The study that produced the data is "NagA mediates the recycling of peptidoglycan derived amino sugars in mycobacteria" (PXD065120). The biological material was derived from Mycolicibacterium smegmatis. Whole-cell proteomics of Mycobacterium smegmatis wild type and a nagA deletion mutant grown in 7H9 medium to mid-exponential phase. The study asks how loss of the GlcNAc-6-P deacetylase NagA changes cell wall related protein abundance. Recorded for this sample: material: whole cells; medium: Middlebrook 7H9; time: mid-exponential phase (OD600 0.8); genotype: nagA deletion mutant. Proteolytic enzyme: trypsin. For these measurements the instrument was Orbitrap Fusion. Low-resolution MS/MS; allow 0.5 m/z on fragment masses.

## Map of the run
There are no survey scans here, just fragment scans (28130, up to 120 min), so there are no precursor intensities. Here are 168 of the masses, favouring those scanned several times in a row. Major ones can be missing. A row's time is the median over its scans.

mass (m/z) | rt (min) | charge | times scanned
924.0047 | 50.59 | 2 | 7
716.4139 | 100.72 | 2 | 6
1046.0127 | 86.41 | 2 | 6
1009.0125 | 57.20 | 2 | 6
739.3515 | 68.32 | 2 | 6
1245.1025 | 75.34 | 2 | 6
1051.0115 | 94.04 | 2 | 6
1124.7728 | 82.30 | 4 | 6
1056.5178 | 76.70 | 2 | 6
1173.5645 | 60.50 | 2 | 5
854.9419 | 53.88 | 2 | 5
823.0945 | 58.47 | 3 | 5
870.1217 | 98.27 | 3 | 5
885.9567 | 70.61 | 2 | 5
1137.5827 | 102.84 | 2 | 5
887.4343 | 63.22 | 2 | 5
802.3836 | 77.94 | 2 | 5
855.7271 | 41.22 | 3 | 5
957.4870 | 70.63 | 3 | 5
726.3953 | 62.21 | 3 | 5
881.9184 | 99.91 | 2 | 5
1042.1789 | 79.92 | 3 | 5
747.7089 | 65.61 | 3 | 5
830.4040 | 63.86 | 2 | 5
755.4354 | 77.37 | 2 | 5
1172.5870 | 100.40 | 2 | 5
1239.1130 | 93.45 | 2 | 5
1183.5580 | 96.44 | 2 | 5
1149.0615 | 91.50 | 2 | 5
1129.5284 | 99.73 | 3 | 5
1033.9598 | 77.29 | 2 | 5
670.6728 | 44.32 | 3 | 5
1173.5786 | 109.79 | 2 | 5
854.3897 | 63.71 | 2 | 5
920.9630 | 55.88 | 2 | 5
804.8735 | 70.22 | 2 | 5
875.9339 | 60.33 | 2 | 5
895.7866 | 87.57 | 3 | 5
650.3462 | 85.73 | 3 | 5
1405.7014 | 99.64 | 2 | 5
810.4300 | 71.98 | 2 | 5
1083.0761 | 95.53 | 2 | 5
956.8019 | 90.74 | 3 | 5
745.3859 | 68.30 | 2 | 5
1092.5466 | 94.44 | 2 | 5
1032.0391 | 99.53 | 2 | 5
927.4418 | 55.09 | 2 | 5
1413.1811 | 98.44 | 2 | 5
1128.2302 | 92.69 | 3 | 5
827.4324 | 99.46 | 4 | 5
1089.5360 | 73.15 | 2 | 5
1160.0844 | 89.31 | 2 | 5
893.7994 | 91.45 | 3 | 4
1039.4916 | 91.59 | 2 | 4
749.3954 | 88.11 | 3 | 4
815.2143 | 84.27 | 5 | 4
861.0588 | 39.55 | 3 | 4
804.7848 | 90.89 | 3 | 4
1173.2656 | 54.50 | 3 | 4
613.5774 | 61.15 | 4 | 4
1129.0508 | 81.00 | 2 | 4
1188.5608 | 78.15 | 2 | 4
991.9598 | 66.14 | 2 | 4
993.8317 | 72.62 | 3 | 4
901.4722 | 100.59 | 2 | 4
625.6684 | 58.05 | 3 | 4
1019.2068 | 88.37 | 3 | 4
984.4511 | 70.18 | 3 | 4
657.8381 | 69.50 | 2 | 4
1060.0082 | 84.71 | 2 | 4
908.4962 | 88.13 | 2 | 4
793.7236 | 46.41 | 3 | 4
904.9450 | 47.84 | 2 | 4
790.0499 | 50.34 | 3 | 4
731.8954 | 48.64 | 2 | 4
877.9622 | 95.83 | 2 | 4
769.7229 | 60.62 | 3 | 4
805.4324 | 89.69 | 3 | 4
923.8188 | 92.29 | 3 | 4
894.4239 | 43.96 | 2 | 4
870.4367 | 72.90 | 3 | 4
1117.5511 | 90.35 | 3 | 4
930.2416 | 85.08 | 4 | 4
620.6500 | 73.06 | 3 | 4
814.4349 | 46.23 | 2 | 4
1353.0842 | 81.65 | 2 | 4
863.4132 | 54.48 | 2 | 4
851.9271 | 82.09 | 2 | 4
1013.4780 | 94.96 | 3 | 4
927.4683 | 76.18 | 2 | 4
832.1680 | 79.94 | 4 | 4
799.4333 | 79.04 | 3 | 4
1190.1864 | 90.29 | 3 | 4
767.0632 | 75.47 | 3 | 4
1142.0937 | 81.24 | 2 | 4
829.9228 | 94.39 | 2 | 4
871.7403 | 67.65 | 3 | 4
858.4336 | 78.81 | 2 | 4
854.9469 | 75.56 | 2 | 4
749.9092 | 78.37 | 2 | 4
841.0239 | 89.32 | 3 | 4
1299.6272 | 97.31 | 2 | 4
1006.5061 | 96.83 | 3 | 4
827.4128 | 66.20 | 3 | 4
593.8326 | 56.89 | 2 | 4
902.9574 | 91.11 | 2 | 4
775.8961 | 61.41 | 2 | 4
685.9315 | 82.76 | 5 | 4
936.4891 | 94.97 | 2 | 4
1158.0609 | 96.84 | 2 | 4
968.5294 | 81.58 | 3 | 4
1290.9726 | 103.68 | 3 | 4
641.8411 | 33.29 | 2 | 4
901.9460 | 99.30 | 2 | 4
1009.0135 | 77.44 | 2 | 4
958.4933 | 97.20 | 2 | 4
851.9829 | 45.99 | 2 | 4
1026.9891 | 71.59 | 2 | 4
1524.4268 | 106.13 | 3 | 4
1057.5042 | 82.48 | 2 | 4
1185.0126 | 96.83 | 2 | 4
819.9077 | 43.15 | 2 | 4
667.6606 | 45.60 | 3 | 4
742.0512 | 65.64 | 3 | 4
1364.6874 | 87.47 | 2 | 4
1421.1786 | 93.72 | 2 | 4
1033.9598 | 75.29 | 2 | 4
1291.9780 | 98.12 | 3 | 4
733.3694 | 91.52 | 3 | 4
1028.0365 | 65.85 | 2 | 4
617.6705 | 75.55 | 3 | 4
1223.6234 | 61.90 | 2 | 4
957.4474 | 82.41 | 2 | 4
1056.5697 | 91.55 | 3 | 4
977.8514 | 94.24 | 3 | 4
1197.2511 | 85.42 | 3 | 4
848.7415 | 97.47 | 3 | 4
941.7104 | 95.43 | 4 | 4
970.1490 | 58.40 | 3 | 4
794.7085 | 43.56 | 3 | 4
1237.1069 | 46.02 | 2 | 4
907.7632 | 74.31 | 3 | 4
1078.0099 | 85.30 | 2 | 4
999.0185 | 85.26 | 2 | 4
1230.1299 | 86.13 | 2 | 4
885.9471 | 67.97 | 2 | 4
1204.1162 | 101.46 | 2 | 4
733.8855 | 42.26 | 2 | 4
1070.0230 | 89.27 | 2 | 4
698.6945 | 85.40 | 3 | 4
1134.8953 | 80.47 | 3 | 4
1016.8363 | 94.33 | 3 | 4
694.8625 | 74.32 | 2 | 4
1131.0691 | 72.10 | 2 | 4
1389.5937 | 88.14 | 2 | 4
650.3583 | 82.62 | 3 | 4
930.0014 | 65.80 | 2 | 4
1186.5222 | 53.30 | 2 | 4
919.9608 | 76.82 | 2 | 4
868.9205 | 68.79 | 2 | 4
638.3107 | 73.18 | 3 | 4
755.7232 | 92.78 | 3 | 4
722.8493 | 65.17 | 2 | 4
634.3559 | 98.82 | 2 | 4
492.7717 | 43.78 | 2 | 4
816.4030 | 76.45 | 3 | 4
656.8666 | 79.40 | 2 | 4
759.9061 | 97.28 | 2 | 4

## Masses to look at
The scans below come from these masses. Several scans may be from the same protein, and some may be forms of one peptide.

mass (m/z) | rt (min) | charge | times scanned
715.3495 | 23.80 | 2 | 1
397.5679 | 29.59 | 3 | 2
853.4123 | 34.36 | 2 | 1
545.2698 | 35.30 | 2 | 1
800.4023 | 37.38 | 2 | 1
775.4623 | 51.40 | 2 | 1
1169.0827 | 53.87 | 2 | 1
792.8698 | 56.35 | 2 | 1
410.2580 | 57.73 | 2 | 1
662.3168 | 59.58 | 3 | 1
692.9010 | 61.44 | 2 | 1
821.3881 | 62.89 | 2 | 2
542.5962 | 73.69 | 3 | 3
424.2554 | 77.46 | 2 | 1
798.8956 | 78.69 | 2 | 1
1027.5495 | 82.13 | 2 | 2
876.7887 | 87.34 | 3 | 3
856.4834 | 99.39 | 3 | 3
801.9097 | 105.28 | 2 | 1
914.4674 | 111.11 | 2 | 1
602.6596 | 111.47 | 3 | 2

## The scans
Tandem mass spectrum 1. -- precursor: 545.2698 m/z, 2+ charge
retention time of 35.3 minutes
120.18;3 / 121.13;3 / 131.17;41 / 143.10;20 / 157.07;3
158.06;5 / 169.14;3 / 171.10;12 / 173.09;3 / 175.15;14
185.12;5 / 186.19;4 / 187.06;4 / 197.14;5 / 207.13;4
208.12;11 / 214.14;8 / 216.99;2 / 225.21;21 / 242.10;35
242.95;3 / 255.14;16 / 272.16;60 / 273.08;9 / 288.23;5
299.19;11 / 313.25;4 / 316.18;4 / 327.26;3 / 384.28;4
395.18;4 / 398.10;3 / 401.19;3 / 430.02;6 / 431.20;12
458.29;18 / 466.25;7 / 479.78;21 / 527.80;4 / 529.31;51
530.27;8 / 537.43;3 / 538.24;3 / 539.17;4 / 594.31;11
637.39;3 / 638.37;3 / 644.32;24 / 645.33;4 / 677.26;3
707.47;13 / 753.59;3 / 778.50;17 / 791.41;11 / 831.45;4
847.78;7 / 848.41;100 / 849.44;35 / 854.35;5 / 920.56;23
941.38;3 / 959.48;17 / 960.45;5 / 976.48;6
Ions assigned: y1 +R = 175.15 | y2 +P = 272.16 | y3 +E = 401.19 | y4 +G = 458.29 | y5 +A = 529.31 | y6 +D = 644.32 | y7 +F = 791.41 | y8 +G = 848.41 | y9 +Q = 976.48 | b2 +LQ = 242.10 | b3 +G = 299.19 | y1-H2O = 157.07 | y1-NH3 = 158.06 | y2-NH3 = 255.14 | y3-NH3 = 384.28 | y8-NH3 = 831.45 | y9-NH3 = 959.48 | y9-H2O^2+ = 479.78 | b2-NH3 = 225.21 | a2 = 214.14 | immonium F = 120.18 | y5 13C = 530.27 | y6 13C = 645.33 | y8 13C = 849.44 | y9-NH3 13C = 960.45
Peptide: LQGFDAGEPR [0.99]
Source protein: 4-hydroxy-tetrahydrodipicolinate synthase (dapA, I7G0H6)

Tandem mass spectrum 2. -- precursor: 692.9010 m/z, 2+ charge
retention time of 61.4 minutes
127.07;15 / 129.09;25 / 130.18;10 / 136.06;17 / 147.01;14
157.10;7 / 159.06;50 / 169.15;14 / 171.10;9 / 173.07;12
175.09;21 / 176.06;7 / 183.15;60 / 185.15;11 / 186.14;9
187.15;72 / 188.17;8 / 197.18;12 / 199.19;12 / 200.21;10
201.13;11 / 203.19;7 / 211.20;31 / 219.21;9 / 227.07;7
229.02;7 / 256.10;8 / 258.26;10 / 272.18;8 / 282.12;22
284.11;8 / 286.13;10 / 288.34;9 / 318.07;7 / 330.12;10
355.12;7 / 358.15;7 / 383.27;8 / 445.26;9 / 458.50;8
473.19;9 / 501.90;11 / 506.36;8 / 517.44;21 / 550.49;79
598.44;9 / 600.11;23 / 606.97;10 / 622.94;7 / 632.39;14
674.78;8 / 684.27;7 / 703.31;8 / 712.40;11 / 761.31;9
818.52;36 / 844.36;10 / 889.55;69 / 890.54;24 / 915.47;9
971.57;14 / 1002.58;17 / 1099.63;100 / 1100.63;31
Ions assigned: y1 +K = 147.01 | y4 +TLR = 517.44 | y5 +D = 632.39 | y6 +W = 818.52 | y7 +A = 889.55 | y7^2+ = 445.26 | y8 +I = 1002.58 | y8^2+ = 501.90 | y9 +P = 1099.63 | y9^2+ = 550.49 | y10^2+ +V = 600.11 | b2 +SV = 187.15 | b3 +V = 286.13 | b4 +P = 383.27 | y1-H2O = 129.09 | b2-H2O = 169.15 | a3 = 258.26 | a4 = 355.12 | y7 13C = 890.54 | y9 13C = 1100.63
Peptide: SVVPIAWDTLRK [0.99]
Source protein: 4-hydroxy-tetrahydrodipicolinate synthase (dapA, I7G0H6)

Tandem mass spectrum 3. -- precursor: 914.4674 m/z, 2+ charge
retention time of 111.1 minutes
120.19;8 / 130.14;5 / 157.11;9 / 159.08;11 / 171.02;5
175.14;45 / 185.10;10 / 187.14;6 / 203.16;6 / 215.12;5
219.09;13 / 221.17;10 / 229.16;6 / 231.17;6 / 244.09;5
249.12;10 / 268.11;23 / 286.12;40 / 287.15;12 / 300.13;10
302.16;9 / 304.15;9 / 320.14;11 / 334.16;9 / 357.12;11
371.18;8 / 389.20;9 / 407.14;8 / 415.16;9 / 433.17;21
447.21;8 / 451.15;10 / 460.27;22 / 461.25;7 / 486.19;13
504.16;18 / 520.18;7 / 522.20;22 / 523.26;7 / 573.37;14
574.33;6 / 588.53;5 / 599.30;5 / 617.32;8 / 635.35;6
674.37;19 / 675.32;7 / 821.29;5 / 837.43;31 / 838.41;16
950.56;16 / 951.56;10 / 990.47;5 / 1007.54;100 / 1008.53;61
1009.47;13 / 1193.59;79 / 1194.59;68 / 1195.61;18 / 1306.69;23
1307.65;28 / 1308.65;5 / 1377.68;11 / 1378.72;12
Ions assigned: y1 +R = 175.14 | y4 +GLD = 460.27 | y5 +L = 573.37 | y6 +T = 674.37 | y7 +Y = 837.43 | y8 +L = 950.56 | y9 +G = 1007.54 | y10 +W = 1193.59 | y11 +L = 1306.69 | y12 +A = 1377.68 | b2 +DS = 203.16 | b3 +T = 304.15 | b4 +F = 451.15 | b5 +A = 522.20 | b6 +L = 635.35 | b7 +W = 821.29 | y1-H2O = 157.11 | y9-NH3 = 990.47 | b2-H2O = 185.10 | b3-H2O = 286.12 | b4-H2O = 433.17 | b5-H2O = 504.16 | b6-H2O = 617.32 | immonium F = 120.19 | immonium W = 159.08 | y4 13C = 461.25 | b5 13C = 523.26 | y5 13C = 574.33 | y6 13C = 675.32 | y7 13C = 838.41 | y8 13C = 951.56 | y9 13C = 1008.53 | y10 13C = 1194.59
Peptide: DSTFALWGLYTLGLDR [0.99]
Source protein: Trehalase (MSMEG_4535, A0R0W9)

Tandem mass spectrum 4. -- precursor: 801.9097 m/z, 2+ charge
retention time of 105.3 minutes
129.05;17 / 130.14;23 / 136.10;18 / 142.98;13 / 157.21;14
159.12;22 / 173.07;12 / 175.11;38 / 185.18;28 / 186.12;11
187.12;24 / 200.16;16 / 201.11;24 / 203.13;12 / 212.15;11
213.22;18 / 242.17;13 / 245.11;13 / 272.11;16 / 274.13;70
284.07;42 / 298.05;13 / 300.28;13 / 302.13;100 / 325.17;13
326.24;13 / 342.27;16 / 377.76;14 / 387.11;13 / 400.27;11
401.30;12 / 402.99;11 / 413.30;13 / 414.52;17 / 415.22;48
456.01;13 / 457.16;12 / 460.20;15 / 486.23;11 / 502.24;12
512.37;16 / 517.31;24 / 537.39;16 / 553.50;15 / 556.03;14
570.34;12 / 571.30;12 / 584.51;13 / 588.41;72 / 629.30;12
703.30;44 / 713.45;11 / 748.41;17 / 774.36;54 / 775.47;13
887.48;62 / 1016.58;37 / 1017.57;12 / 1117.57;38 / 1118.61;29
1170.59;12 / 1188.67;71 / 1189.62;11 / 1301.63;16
Ions assigned: y1 +R = 175.11 | y4 +ATI = 460.20 | y5 +G = 517.31 | y6 +A = 588.41 | y7 +D = 703.30 | y8 +A = 774.36 | y9 +L = 887.48 | y10 +E = 1016.58 | y11 +T = 1117.57 | y12 +A = 1188.67 | y13 +L = 1301.63 | b2 +DW = 302.13 | b3 +L = 415.22 | b4 +A = 486.23 | y1-H2O = 157.21 | y6-H2O = 570.34 | y12-H2O = 1170.59 | b2-H2O = 284.07 | a2 = 274.13 | a3 = 387.11 | immonium W = 159.12 | y8 13C = 775.47 | y10 13C = 1017.57 | y11 13C = 1118.61 | y12 13C = 1189.62
Peptide: DWLATELADAGATIR [0.99]
Source protein: Exopolyphosphatase 1 (MSMEI_0916, I7G2R8)

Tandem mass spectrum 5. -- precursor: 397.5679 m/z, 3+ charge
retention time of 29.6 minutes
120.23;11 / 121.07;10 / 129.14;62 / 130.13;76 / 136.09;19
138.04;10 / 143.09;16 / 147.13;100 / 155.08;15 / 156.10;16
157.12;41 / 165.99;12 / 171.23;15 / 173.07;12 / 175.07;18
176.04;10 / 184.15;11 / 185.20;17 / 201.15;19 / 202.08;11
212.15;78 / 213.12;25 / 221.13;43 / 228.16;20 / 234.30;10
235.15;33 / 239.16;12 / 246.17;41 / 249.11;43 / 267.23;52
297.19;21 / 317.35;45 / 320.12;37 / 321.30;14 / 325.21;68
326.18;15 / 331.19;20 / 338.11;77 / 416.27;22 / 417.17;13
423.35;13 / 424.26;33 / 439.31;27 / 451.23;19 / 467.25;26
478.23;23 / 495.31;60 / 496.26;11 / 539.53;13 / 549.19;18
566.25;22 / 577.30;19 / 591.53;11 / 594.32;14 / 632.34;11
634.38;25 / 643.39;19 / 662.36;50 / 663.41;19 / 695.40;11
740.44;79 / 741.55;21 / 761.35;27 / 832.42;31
Ions assigned: y1 +K = 147.13 | y2 +V = 246.17 | y3 +A = 317.35 | y4 +V = 416.27 | y6 +NI = 643.39 | y7 +P = 740.44 | y8^2+ +H = 439.31 | y10^2+ +AE = 539.53 | b2 +LA = 185.20 | b4 +EH = 451.23 | b6 +PN = 662.36 | y1-H2O = 129.14 | y2-H2O = 228.16 | a2 = 157.12 | b6 13C = 663.41 | y7 13C = 741.55
Peptide: LAEHPNIVAVK [0.99]
Source protein: 4-hydroxy-tetrahydrodipicolinate synthase (dapA, I7G0H6)

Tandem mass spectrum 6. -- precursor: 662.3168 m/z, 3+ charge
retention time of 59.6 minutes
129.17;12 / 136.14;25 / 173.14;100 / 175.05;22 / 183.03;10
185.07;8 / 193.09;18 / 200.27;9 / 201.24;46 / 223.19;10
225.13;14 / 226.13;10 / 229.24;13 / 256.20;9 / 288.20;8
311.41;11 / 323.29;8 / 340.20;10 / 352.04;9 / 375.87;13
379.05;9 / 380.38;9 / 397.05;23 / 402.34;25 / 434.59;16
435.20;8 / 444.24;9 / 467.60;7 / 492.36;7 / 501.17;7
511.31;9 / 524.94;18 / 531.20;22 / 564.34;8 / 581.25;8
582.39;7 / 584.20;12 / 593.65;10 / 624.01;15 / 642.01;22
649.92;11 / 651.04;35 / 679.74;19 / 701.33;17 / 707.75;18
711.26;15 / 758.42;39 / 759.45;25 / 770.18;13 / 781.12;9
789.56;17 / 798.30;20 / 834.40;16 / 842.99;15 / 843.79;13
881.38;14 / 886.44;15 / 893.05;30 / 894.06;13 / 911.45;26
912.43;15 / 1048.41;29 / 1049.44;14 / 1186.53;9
Ions assigned: y1 +R = 175.05 | y6 = 711.26 | y7 +S = 798.30 | y8 +L = 911.45 | y9 +H = 1048.41 | y9^2+ = 524.94 | y11^2+ +LH = 649.92 | y15^2+ = 893.05 | b2 +SL = 201.24 | y14-H2O^2+ = 834.40 | b2-H2O = 183.03 | a2 = 173.14 | immonium Y = 136.14 | y8 13C = 912.43 | y9 13C = 1049.44
Peptide: SLVEEELHHLSGYDNSR [0.99]
Source protein: Trehalase (MSMEG_4535, A0R0W9)

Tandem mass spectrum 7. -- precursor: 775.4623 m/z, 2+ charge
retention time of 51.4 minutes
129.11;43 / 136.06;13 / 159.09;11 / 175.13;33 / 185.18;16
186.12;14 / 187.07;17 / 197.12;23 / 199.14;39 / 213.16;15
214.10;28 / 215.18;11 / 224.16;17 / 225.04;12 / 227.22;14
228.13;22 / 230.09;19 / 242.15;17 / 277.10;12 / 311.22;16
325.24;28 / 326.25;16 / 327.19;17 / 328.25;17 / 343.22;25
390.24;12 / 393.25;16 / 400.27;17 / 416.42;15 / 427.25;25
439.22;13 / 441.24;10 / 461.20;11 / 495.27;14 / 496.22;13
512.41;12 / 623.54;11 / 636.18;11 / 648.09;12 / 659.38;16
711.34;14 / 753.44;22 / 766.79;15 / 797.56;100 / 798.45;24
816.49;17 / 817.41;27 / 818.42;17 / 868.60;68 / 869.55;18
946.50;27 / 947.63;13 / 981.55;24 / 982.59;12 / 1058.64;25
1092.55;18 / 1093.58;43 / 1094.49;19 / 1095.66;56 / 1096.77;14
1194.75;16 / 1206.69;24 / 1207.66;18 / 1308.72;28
Ions assigned: y1 +R = 175.13 | y8 = 797.56 | y9 +A = 868.60 | y10 +L = 981.55 | y11 +N = 1095.66 | y12 +V = 1194.75 | y13 +N = 1308.72 | b2 +KI = 242.15 | b7 = 753.44 | y2-H2O = 228.13 | b2-H2O = 224.16 | b9-NH3 = 946.50 | a2 = 214.10 | y4-H2O or a4 = 427.25 | y8 13C = 798.45 | y9 13C = 869.55 | b9-NH3 13C = 947.63 | y10 13C = 982.59 | y11 13C = 1096.77
Peptide: KINVNLAPLAAAQAR [0.99]
Source protein: 4-hydroxy-tetrahydrodipicolinate synthase (dapA, I7G0H6)

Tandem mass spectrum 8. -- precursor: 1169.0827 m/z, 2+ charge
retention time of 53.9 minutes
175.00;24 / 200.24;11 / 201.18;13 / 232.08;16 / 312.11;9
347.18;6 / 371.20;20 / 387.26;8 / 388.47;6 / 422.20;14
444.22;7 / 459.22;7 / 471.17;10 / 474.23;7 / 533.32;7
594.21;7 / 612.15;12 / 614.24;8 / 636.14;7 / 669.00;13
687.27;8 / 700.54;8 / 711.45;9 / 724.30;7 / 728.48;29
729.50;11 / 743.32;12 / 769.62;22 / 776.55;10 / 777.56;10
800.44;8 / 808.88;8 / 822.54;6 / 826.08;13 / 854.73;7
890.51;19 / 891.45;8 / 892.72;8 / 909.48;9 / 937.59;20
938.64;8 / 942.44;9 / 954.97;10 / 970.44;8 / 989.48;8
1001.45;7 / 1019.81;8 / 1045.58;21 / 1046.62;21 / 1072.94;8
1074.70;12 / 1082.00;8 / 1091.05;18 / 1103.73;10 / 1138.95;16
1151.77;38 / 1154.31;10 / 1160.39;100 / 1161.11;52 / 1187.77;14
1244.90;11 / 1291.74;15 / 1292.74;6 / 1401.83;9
Against scan 6, the neutral mass is about 352.22 Da heavier. Recurring here: that scan's b2 and y1. Moved by the same mass, divided by the ion's charge: scan 6's y11^2+ to 826.08 (y14^2+ here).
Ions assigned: y1 +R = 175.00 | y3 +PV = 371.20 | y5 +SR = 614.24 | y6 +N = 728.48 | y13^2+ = 769.62 | y14^2+ +L = 826.08 | y15^2+ +E = 890.51 | y16^2+ +E = 954.97 | y17^2+ +E = 1019.81 | b2 +SL = 201.18 | b6 = 687.27 | b7 +L = 800.44 | b8 +H = 937.59 | b9 +H = 1074.70 | b10 +L = 1187.77 | y6-NH3 = 711.45 | y8-NH3 = 989.48 | y9-H2O = 1045.58 | a8 = 909.48 | a9 or y9-NH3 = 1046.62 | p-H2O^2+ = 1160.39 | y6 13C = 729.50 | b8 13C = 938.64
Peptide: SLVEEELHHLSGYDNSRPVR [0.99]
Source protein: Trehalase (MSMEG_4535, A0R0W9)

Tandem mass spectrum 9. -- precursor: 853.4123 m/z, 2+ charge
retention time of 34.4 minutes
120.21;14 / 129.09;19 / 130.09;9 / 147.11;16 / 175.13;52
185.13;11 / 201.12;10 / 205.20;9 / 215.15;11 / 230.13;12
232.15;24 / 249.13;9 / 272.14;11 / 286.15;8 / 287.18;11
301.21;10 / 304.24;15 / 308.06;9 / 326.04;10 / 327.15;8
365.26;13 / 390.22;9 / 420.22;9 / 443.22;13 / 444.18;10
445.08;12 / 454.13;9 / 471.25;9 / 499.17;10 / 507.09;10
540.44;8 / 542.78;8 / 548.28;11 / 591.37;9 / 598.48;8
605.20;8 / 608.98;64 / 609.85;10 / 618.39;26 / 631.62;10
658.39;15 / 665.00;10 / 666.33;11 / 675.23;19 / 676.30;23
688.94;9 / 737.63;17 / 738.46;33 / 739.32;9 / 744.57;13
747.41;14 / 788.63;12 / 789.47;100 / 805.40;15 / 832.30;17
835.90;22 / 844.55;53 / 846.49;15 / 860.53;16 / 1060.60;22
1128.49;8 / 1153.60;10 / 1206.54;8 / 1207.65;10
Ions assigned: y1 +R = 175.13 | y6 = 618.39 | y7 +E = 747.41 | y8 +L = 860.53 | y10 +AE = 1060.60 | y11^2+ +R = 608.98 | y14^2+ +AAD = 737.63 | b8 = 846.49 | b2-H2O = 215.15 | b3-H2O = 286.15 | b11-NH3 = 1128.49 | a2 = 205.20 | y2-NH3 or b3-NH3 = 287.18 | y2 or b3 = 304.24 | p-H2O^2+ = 844.55
Peptide: MTAADRAELEGVSAER [0.99]
Source protein: Exopolyphosphatase 1 (MSMEI_0916, I7G2R8)

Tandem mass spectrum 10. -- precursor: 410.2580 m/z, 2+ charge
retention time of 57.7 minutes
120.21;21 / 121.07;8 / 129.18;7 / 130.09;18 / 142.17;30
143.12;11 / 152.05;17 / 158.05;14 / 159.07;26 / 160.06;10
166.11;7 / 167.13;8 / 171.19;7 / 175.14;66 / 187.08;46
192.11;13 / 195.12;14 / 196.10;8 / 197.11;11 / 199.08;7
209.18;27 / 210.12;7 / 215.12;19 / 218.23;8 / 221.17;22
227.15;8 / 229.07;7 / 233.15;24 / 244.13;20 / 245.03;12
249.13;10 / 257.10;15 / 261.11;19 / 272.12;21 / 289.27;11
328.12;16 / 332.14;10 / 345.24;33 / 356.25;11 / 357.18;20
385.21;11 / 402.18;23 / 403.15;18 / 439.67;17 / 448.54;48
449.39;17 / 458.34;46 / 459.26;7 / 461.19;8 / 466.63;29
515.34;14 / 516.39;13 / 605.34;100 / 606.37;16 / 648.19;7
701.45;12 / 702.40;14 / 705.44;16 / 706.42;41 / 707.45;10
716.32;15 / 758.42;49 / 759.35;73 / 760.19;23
Ions assigned: y1 +R = 175.14 | y3 +AV = 345.24 | y4 +L = 458.34 | y5 +F = 605.34 | y6 +T = 706.42 | b2 +LT = 215.12 | b2-H2O = 197.11 | a2 = 187.08 | immonium F = 120.21 | y4 13C = 459.26 | y5 13C = 606.37 | y6 13C = 707.45
Peptide: LTFLAVR [0.99]
Source protein: Exopolyphosphatase 1 (MSMEI_0916, I7G2R8)

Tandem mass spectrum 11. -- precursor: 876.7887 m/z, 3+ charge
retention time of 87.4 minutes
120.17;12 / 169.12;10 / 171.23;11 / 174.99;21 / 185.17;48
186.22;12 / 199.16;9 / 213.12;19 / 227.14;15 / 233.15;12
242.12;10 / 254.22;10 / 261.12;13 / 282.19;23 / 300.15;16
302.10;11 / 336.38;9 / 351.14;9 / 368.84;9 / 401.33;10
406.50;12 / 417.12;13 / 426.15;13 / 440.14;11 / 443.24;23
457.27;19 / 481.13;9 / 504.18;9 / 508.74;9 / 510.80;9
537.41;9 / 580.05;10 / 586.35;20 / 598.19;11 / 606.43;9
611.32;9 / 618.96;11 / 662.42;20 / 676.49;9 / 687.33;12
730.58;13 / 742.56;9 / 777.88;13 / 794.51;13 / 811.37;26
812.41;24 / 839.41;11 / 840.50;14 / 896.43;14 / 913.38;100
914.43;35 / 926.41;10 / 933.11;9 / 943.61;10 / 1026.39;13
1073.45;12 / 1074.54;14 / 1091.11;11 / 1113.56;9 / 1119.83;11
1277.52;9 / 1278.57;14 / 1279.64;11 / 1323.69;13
Ions assigned: y1 +R = 174.99 | y5 = 586.35 | y6 +T = 687.33 | y8 +PE = 913.38 | y8^2+ = 457.27 | y9 +L = 1026.39 | y10 +S = 1113.56 | y14^2+ = 742.56 | y15^2+ +A = 777.88 | y18^2+ +ALL = 926.41 | b2 +GL = 171.23 | b11 = 1074.54 | y8-NH3 = 896.43 | b4-H2O = 417.12 | b5-H2O = 504.18 | y8 13C = 914.43
Peptide: GLTYSPTGALLAAPTTSLPETPQGER [0.90]
Source protein: Trehalase (MSMEG_4535, A0R0W9)

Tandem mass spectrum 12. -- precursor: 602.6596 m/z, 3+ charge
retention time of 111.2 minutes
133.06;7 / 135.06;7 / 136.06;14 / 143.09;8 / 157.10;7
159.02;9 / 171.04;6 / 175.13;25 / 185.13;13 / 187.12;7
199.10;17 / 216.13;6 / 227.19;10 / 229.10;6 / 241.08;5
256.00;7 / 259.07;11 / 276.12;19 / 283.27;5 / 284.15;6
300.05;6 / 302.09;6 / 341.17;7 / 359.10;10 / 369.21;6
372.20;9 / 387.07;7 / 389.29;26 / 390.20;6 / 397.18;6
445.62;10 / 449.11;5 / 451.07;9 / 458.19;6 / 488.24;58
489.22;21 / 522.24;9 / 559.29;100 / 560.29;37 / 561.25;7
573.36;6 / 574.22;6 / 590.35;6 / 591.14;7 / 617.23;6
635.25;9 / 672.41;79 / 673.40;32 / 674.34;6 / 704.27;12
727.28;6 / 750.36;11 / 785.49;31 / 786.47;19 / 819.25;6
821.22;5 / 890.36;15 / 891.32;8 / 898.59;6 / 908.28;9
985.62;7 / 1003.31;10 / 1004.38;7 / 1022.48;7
Ions assigned: y1 +R = 175.13 | y2 +T = 276.12 | y3 +L = 389.29 | y4 +V = 488.24 | y5 +A = 559.29 | y6 +L = 672.41 | y7 +L = 785.49 | y8 +L = 898.59 | y9 +S = 985.62 | b4 = 451.07 | b5 +A = 522.24 | b6 +L = 635.25 | b7 +D = 750.36 | b8 +A = 821.22 | b9 +S = 908.28 | y1-H2O = 157.10 | y2-NH3 = 259.07 | y3-NH3 = 372.20 | b6-H2O = 617.23 | b9-H2O = 890.36 | b9-H2O^2+ = 445.62 | b10-H2O = 1003.31 | immonium Y = 136.06 | y3 13C = 390.20 | y4 13C = 489.22 | y5 13C = 560.29 | y6 13C = 673.40 | y7 13C = 786.47 | b9-H2O 13C = 891.32 | b10-H2O 13C = 1004.38
Peptide: YGDDALDASLLLAVLTR [0.99]
Source protein: Trehalase (MSMEG_4535, A0R0W9)

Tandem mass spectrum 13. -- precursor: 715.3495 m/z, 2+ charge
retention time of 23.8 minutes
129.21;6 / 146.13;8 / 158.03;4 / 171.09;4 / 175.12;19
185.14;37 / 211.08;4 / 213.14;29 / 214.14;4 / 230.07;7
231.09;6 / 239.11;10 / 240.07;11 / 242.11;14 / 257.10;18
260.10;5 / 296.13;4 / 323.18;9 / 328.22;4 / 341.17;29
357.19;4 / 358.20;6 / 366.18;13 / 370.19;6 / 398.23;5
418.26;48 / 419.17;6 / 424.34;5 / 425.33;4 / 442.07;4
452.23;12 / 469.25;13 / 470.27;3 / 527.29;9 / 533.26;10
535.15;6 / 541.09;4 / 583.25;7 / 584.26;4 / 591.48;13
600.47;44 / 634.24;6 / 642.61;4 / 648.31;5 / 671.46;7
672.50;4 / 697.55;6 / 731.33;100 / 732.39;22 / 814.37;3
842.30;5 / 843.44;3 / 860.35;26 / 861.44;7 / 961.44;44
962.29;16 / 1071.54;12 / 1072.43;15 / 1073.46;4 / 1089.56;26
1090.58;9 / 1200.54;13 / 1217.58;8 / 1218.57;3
Ions assigned: y1 +R = 175.12 | y4 +GAD = 418.26 | y5 +D = 533.26 | y6 +T = 634.24 | y7 +P = 731.33 | y7^2+ = 366.18 | y8 +E = 860.35 | y9 +T = 961.44 | y10 +Q = 1089.56 | y11 +Q = 1217.58 | b2 +VL = 213.14 | b3 +Q = 341.17 | b4 +Q = 469.25 | y1-NH3 = 158.03 | y8-H2O = 842.30 | y10-H2O = 1071.54 | y10-NH3 = 1072.43 | y11-NH3 = 1200.54 | y11-H2O^2+ = 600.47 | b3-H2O = 323.18 | b4-NH3 = 452.23 | a2 = 185.14 | a6 = 671.46 | y4 13C = 419.17 | b4 13C = 470.27 | y7 13C = 732.39 | y8 13C = 861.44 | y9 13C = 962.29 | y10-NH3 13C = 1073.46 | y10 13C = 1090.58 | y11 13C = 1218.57
Peptide: VLQQTEPTDGADR [0.99]
Source protein: Trehalase (MSMEG_4535, A0R0W9)

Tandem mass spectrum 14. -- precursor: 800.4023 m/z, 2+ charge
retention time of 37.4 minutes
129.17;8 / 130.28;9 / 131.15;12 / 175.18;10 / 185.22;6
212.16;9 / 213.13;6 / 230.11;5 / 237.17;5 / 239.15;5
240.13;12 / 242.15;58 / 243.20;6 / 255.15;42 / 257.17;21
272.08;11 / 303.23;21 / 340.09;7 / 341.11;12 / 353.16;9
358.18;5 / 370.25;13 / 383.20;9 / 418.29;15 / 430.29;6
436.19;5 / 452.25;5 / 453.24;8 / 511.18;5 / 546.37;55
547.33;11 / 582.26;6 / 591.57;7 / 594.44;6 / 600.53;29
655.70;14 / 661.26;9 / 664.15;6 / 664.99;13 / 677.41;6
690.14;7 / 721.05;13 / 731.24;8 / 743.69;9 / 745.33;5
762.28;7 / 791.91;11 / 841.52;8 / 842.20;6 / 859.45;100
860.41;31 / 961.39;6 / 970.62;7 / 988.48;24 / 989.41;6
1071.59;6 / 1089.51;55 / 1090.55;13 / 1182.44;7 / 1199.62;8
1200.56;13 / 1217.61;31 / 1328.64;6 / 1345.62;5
Ions assigned: y2 +RK = 303.23 | y3 +D = 418.29 | y5 +GA = 546.37 | y6 +D = 661.26 | y7 +T = 762.28 | y8 +P = 859.45 | y8^2+ = 430.29 | y9 +E = 988.48 | y10 +T = 1089.51 | y11 +Q = 1217.61 | y12 +Q = 1345.62 | b2 +(+42.01)-VL = 255.15 | b3 +Q = 383.20 | b4 +Q = 511.18 | b11 = 1182.44 | y1-H2O = 129.17 | y7-NH3 = 745.33 | y8-H2O = 841.52 | y9-H2O = 970.62 | y10-H2O = 1071.59 | y11-H2O = 1199.62 | y11-NH3 = 1200.56 | y11-H2O^2+ = 600.53 | y12-NH3 = 1328.64 | y13-H2O^2+ = 721.05 | b2-H2O = 237.17 | b5-H2O = 594.44 | y5 13C = 547.33 | y8 13C = 860.41 | y9 13C = 989.41 | y10 13C = 1090.55
Peptide: (+42.01)-VLQQTEPTDGADRK [0.99]
Source protein: Trehalase (MSMEG_4535, A0R0W9)

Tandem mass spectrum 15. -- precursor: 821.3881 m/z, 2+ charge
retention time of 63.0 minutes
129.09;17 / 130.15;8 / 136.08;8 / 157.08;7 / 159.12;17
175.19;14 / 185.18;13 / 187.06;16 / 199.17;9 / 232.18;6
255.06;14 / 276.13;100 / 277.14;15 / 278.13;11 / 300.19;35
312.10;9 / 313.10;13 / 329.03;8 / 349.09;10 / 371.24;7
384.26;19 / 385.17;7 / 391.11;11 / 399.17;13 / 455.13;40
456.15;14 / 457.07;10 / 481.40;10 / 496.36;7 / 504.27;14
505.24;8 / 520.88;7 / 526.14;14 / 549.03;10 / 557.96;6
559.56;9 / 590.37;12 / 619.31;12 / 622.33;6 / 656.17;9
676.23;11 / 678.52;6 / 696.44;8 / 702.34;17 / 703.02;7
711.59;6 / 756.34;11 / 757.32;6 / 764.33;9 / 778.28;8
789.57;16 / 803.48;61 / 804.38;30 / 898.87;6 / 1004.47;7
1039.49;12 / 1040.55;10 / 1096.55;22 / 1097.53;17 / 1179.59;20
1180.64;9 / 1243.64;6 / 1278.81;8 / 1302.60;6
Ions assigned: y1 +R = 175.19 | y2 +T = 276.13 | y3 +D = 391.11 | y4 +I = 504.27 | y5 +D = 619.31 | y6 +H = 756.34 | y8 +PW = 1039.49 | y9 +G = 1096.55 | y9^2+ = 549.03 | y10 +M(+15.99) = 1243.64 | y10^2+ = 622.33 | y13^2+ +ALV = 764.33 | b2 +DA = 187.06 | b3 +L = 300.19 | b4 +V = 399.17 | y1-H2O = 157.08 | a4 = 371.24 | y6 13C = 757.32 | y8 13C = 1040.55 | y9 13C = 1097.53
Peptide: DALVM(+15.99)GPWHDIDTR [0.99]
Source protein: Trehalase (MSMEG_4535, A0R0W9)

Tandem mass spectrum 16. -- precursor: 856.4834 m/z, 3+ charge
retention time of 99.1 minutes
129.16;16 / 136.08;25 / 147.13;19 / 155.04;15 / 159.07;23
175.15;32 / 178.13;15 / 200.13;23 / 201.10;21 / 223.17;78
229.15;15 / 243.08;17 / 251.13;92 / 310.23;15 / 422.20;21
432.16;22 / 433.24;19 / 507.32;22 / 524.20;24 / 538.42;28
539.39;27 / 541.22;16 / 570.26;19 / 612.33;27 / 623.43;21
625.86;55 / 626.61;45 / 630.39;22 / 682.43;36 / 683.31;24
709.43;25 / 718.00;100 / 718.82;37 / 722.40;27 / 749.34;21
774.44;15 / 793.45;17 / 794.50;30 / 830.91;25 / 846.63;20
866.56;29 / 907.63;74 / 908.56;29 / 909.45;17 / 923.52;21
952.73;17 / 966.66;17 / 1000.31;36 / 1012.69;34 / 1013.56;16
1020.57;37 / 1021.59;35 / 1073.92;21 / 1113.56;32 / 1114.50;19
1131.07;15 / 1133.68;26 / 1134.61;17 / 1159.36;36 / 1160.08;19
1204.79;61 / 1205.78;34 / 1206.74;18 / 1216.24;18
Ions assigned: y1 +R = 175.15 | y4 +HVI = 524.20 | y5 +V = 623.43 | y6 +V = 722.40 | y7 +A = 793.45 | y8 +N = 907.63 | y9 +I = 1020.57 | y10 +L = 1133.68 | y11 +A = 1204.79 | y18^2+ = 1000.31 | y19^2+ +F = 1073.92 | y20^2+ +N = 1131.07 | y21^2+ +G = 1159.36 | b2 +HL = 251.13 | b4 +GN = 422.20 | b7 +FPQ = 794.50 | b9 +AF = 1012.69 | b10 +T = 1113.56 | b11^2+ +H = 625.86 | b12^2+ +L = 682.43 | b13^2+ +A = 718.00 | b14^2+ +L = 774.44 | b15^2+ +I = 830.91 | b17^2+ +NA = 923.52 | a2 = 223.17 | y8 13C = 908.56 | b9 13C = 1013.56 | b10 13C = 1114.50 | y10 13C = 1134.61 | y11 13C = 1205.78
Peptide: HLGNFPQAFTHLALINAVVHVIR [0.99]
Source protein: Trehalase (MSMEG_4535, A0R0W9)

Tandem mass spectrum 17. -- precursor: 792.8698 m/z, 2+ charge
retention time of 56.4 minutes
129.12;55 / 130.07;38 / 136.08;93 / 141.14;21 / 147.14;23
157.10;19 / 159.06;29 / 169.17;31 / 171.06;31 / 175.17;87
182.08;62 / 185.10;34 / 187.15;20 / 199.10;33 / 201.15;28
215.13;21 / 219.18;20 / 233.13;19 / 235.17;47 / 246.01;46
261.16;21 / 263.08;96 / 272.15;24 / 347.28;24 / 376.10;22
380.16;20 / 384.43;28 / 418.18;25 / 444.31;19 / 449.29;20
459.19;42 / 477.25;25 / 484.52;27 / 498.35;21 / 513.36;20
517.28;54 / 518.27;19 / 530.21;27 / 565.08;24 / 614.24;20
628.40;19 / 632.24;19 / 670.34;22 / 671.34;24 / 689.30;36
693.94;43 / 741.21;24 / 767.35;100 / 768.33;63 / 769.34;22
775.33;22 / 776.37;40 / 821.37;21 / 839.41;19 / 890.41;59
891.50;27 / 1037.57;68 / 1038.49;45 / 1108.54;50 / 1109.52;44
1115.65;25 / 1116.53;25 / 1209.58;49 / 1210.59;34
Ions assigned: y1 +R = 175.17 | y2 +A = 246.01 | y3 +T = 347.28 | y4 +A = 418.18 | y5 +V = 517.28 | y6 +D = 632.24 | y7 +G = 689.30 | y8 +S = 776.37 | y9 +N = 890.41 | y10 +F = 1037.57 | y11 +A = 1108.54 | y12 +T = 1209.58 | b2 +DM(+15.99) = 263.08 | b3 +L = 376.10 | b4 +T = 477.25 | y1-H2O = 157.10 | y6-H2O = 614.24 | y7-H2O = 671.34 | b4-H2O = 459.19 | b5-H2O = 530.21 | a2 = 235.17 | a4 = 449.29 | y5 13C = 518.27 | y9 13C = 891.50 | y10 13C = 1038.49 | y11 13C = 1109.52 | y12 13C = 1210.59
Peptide: DM(+15.99)LTAFNSGDVATAR [0.99]
Source protein: 4-hydroxy-tetrahydrodipicolinate synthase (dapA, I7G0H6)

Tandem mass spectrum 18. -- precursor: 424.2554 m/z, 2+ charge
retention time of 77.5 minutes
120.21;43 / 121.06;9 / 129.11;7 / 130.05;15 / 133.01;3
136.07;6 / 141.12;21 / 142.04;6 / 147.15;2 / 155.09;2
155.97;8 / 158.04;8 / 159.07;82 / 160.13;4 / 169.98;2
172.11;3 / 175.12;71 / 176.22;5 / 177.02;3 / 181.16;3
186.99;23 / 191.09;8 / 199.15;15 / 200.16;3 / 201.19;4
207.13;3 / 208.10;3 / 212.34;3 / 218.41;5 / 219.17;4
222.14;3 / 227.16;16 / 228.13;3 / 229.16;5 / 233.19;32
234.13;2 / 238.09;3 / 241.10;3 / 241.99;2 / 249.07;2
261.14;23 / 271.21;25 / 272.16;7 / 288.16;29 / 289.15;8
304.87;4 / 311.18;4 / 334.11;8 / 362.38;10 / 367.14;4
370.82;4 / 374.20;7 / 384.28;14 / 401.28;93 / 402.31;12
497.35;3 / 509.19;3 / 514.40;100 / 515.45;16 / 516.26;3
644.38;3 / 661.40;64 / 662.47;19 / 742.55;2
Ions assigned: y1 +R = 175.12 | y2 +I = 288.16 | y3 +L = 401.28 | y4 +L = 514.40 | y5 +F = 661.40 | b2 +DA = 186.99 | b3 +F = 334.11 | y1-NH3 = 158.04 | y2-NH3 = 271.21 | y3-NH3 = 384.28 | y4-NH3 = 497.35 | y5-NH3 = 644.38 | a2 = 159.07 | immonium F = 120.21 | y3 13C = 402.31 | y4 13C = 515.45 | y5 13C = 662.47
Peptide: DAFLLIR [0.99]
Source protein: Uncharacterized protein (MSMEG2042, A4ZHS1)

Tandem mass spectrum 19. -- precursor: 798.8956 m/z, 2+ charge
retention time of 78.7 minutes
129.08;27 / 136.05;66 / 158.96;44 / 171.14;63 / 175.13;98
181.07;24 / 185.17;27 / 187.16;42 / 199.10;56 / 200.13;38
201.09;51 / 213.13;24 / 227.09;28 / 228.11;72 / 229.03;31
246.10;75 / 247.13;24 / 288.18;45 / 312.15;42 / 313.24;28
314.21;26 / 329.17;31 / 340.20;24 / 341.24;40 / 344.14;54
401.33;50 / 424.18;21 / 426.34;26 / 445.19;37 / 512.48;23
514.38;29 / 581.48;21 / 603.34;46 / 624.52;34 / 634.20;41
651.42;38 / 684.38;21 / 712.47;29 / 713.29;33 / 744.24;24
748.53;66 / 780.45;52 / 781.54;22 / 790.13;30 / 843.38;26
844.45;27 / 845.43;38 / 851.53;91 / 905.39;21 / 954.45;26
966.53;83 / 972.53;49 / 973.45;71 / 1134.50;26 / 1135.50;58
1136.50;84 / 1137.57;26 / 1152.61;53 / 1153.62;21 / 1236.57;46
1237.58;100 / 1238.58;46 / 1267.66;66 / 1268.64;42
Ions assigned: y1 +R = 175.13 | y2 +L = 288.18 | y3 +L = 401.33 | y4 +I = 514.38 | y5 +H = 651.42 | y6 +E = 780.45 | y7 +A = 851.53 | y7^2+ = 426.34 | y8 +D = 966.53 | y9 +W = 1152.61 | y10 +D = 1267.66 | y12^2+ +PM = 748.53 | b2 +TP = 199.10 | b4 +MD = 445.19 | y9-H2O = 1134.50 | b2-H2O = 181.07 | b3-H2O = 312.15 | a2 = 171.14 | p-H2O^2+ = 790.13 | immonium W = 158.96 | y6 13C = 781.54 | y9 13C = 1153.62 | y10 13C = 1268.64
Peptide: TPMDWDAEHILLR [0.99]
Source protein: Trehalase (MSMEG_4535, A0R0W9)

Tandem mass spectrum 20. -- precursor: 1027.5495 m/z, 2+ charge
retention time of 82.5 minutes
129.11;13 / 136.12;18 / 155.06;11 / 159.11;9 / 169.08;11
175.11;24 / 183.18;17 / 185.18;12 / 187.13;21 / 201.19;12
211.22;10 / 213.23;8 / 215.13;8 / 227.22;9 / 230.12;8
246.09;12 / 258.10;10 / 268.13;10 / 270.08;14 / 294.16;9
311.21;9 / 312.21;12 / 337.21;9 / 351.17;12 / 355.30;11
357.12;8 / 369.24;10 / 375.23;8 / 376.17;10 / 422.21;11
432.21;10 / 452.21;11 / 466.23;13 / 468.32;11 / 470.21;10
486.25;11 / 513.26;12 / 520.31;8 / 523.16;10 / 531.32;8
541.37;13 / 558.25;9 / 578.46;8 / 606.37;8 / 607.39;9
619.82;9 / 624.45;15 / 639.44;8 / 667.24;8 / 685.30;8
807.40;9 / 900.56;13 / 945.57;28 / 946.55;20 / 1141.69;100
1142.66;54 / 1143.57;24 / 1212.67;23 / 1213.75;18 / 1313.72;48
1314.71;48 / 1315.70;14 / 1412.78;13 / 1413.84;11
Ions assigned: y1 +R = 175.11 | y4 +PTL = 486.25 | y7 +AAG = 685.30 | y9 +PY = 945.57 | y11 +PV = 1141.69 | y12 +A = 1212.67 | y13 +T = 1313.72 | y14 +V = 1412.78 | b2 +AS = 159.11 | b6 = 541.37 | y4-H2O = 468.32 | y7-H2O = 667.24 | a3 = 246.09 | a6 = 513.26 | immonium Y = 136.12 | y9 13C = 946.55 | y11 13C = 1142.66 | y12 13C = 1213.75 | y13 13C = 1314.71 | y14 13C = 1413.84
Peptide: ASDGPLTVTAPVPYAAGPTLR [0.99]
Source protein: Trehalase (MSMEG_4535, A0R0W9)

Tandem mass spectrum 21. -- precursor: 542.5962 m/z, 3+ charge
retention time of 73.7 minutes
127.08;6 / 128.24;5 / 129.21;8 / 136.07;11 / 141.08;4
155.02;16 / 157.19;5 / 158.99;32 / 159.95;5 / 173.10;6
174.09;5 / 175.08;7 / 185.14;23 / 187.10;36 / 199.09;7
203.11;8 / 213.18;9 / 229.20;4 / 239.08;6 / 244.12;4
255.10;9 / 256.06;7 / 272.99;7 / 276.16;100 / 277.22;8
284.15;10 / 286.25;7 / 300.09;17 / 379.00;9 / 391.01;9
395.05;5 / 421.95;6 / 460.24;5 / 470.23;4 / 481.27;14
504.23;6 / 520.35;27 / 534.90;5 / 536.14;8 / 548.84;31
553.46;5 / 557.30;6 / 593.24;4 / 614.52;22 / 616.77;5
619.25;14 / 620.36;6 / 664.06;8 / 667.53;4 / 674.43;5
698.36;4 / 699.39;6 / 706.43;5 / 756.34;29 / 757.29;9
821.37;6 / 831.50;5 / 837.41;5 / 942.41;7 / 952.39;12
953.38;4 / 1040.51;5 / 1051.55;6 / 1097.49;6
Relative to scan 15, this peptide measures about 15.99 Da lighter. Recurring here: that scan's b2, b3, y1, y2, y3, y5, y6 and y9^2+. Shifted by that mass, divided by the ion's charge: scan 15's y10^2+ to 614.52.
Ions assigned: y1 +R = 175.08 | y2 +T = 276.16 | y3 +D = 391.01 | y5 +DI = 619.25 | y6 +H = 756.34 | y6^2+ = 379.00 | y7 +W = 942.41 | y8^2+ +P = 520.35 | y9^2+ +G = 548.84 | y10^2+ +M = 614.52 | y11^2+ +V = 664.06 | b2 +DA = 187.10 | b3 +L = 300.09 | y5 13C = 620.36 | y6 13C = 757.29
Peptide: DALVMGPWHDIDTR [0.99]
Source protein: Trehalase (MSMEG_4535, A0R0W9)

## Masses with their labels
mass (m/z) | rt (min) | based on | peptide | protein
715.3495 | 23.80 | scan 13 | VLQQTEPTDGADR | MSMEG_4535
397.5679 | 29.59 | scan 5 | LAEHPNIVAVK | dapA
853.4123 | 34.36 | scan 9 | MTAADRAELEGVSAER | Exopolyphosphatase 1 (I7G2R8)
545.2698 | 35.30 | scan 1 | LQGFDAGEPR | dapA
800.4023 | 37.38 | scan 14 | (+42.01)-VLQQTEPTDGADRK | MSMEG_4535
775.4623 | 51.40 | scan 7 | KINVNLAPLAAAQAR | dapA
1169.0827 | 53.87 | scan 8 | SLVEEELHHLSGYDNSRPVR | MSMEG_4535
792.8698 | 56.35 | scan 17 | DM(+15.99)LTAFNSGDVATAR | dapA
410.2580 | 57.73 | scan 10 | LTFLAVR | Exopolyphosphatase 1 (I7G2R8)
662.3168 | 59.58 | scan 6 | SLVEEELHHLSGYDNSR | MSMEG_4535
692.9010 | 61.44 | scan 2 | SVVPIAWDTLRK | dapA
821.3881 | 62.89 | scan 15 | DALVM(+15.99)GPWHDIDTR | MSMEG_4535
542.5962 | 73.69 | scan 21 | DALVMGPWHDIDTR | MSMEG_4535
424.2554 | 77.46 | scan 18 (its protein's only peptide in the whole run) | DAFLLIR | Uncharacterized protein (A4ZHS1) (rests on one peptide)
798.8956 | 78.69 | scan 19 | TPMDWDAEHILLR | MSMEG_4535
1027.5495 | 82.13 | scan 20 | ASDGPLTVTAPVPYAAGPTLR | MSMEG_4535
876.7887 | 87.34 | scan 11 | GLTYSPTGALLAAPTTSLPETPQGER | MSMEG_4535
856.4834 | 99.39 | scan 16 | HLGNFPQAFTHLALINAVVHVIR | MSMEG_4535
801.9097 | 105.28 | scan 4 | DWLATELADAGATIR | Exopolyphosphatase 1 (I7G2R8)
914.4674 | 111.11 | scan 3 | DSTFALWGLYTLGLDR | MSMEG_4535
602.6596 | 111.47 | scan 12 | YGDDALDASLLLAVLTR | MSMEG_4535

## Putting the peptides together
- Scans 1, 2, 5, 7 and 17: 5 peptides of 4-hydroxy-tetrahydrodipicolinate synthase (dapA, I7G0H6). These scans cover residues 149-171, 224-253 and 266-275 of its 300 residues.
- Scans 3, 6, 8, 11, 12, 13, 14, 15, 16, 19, 20 and 21: 11 peptides of Trehalase (MSMEG_4535, A0R0W9). These scans cover residues 2-36, 125-138, 145-157, 292-317, 328-343, 377-396, 519-535 and 628-650 of its 668 residues.
- Scans 4, 9 and 10: 3 peptides of Exopolyphosphatase 1 (MSMEI_0916, I7G2R8). These scans cover residues 115-121, 184-198 and 250-265 of its 323 residues.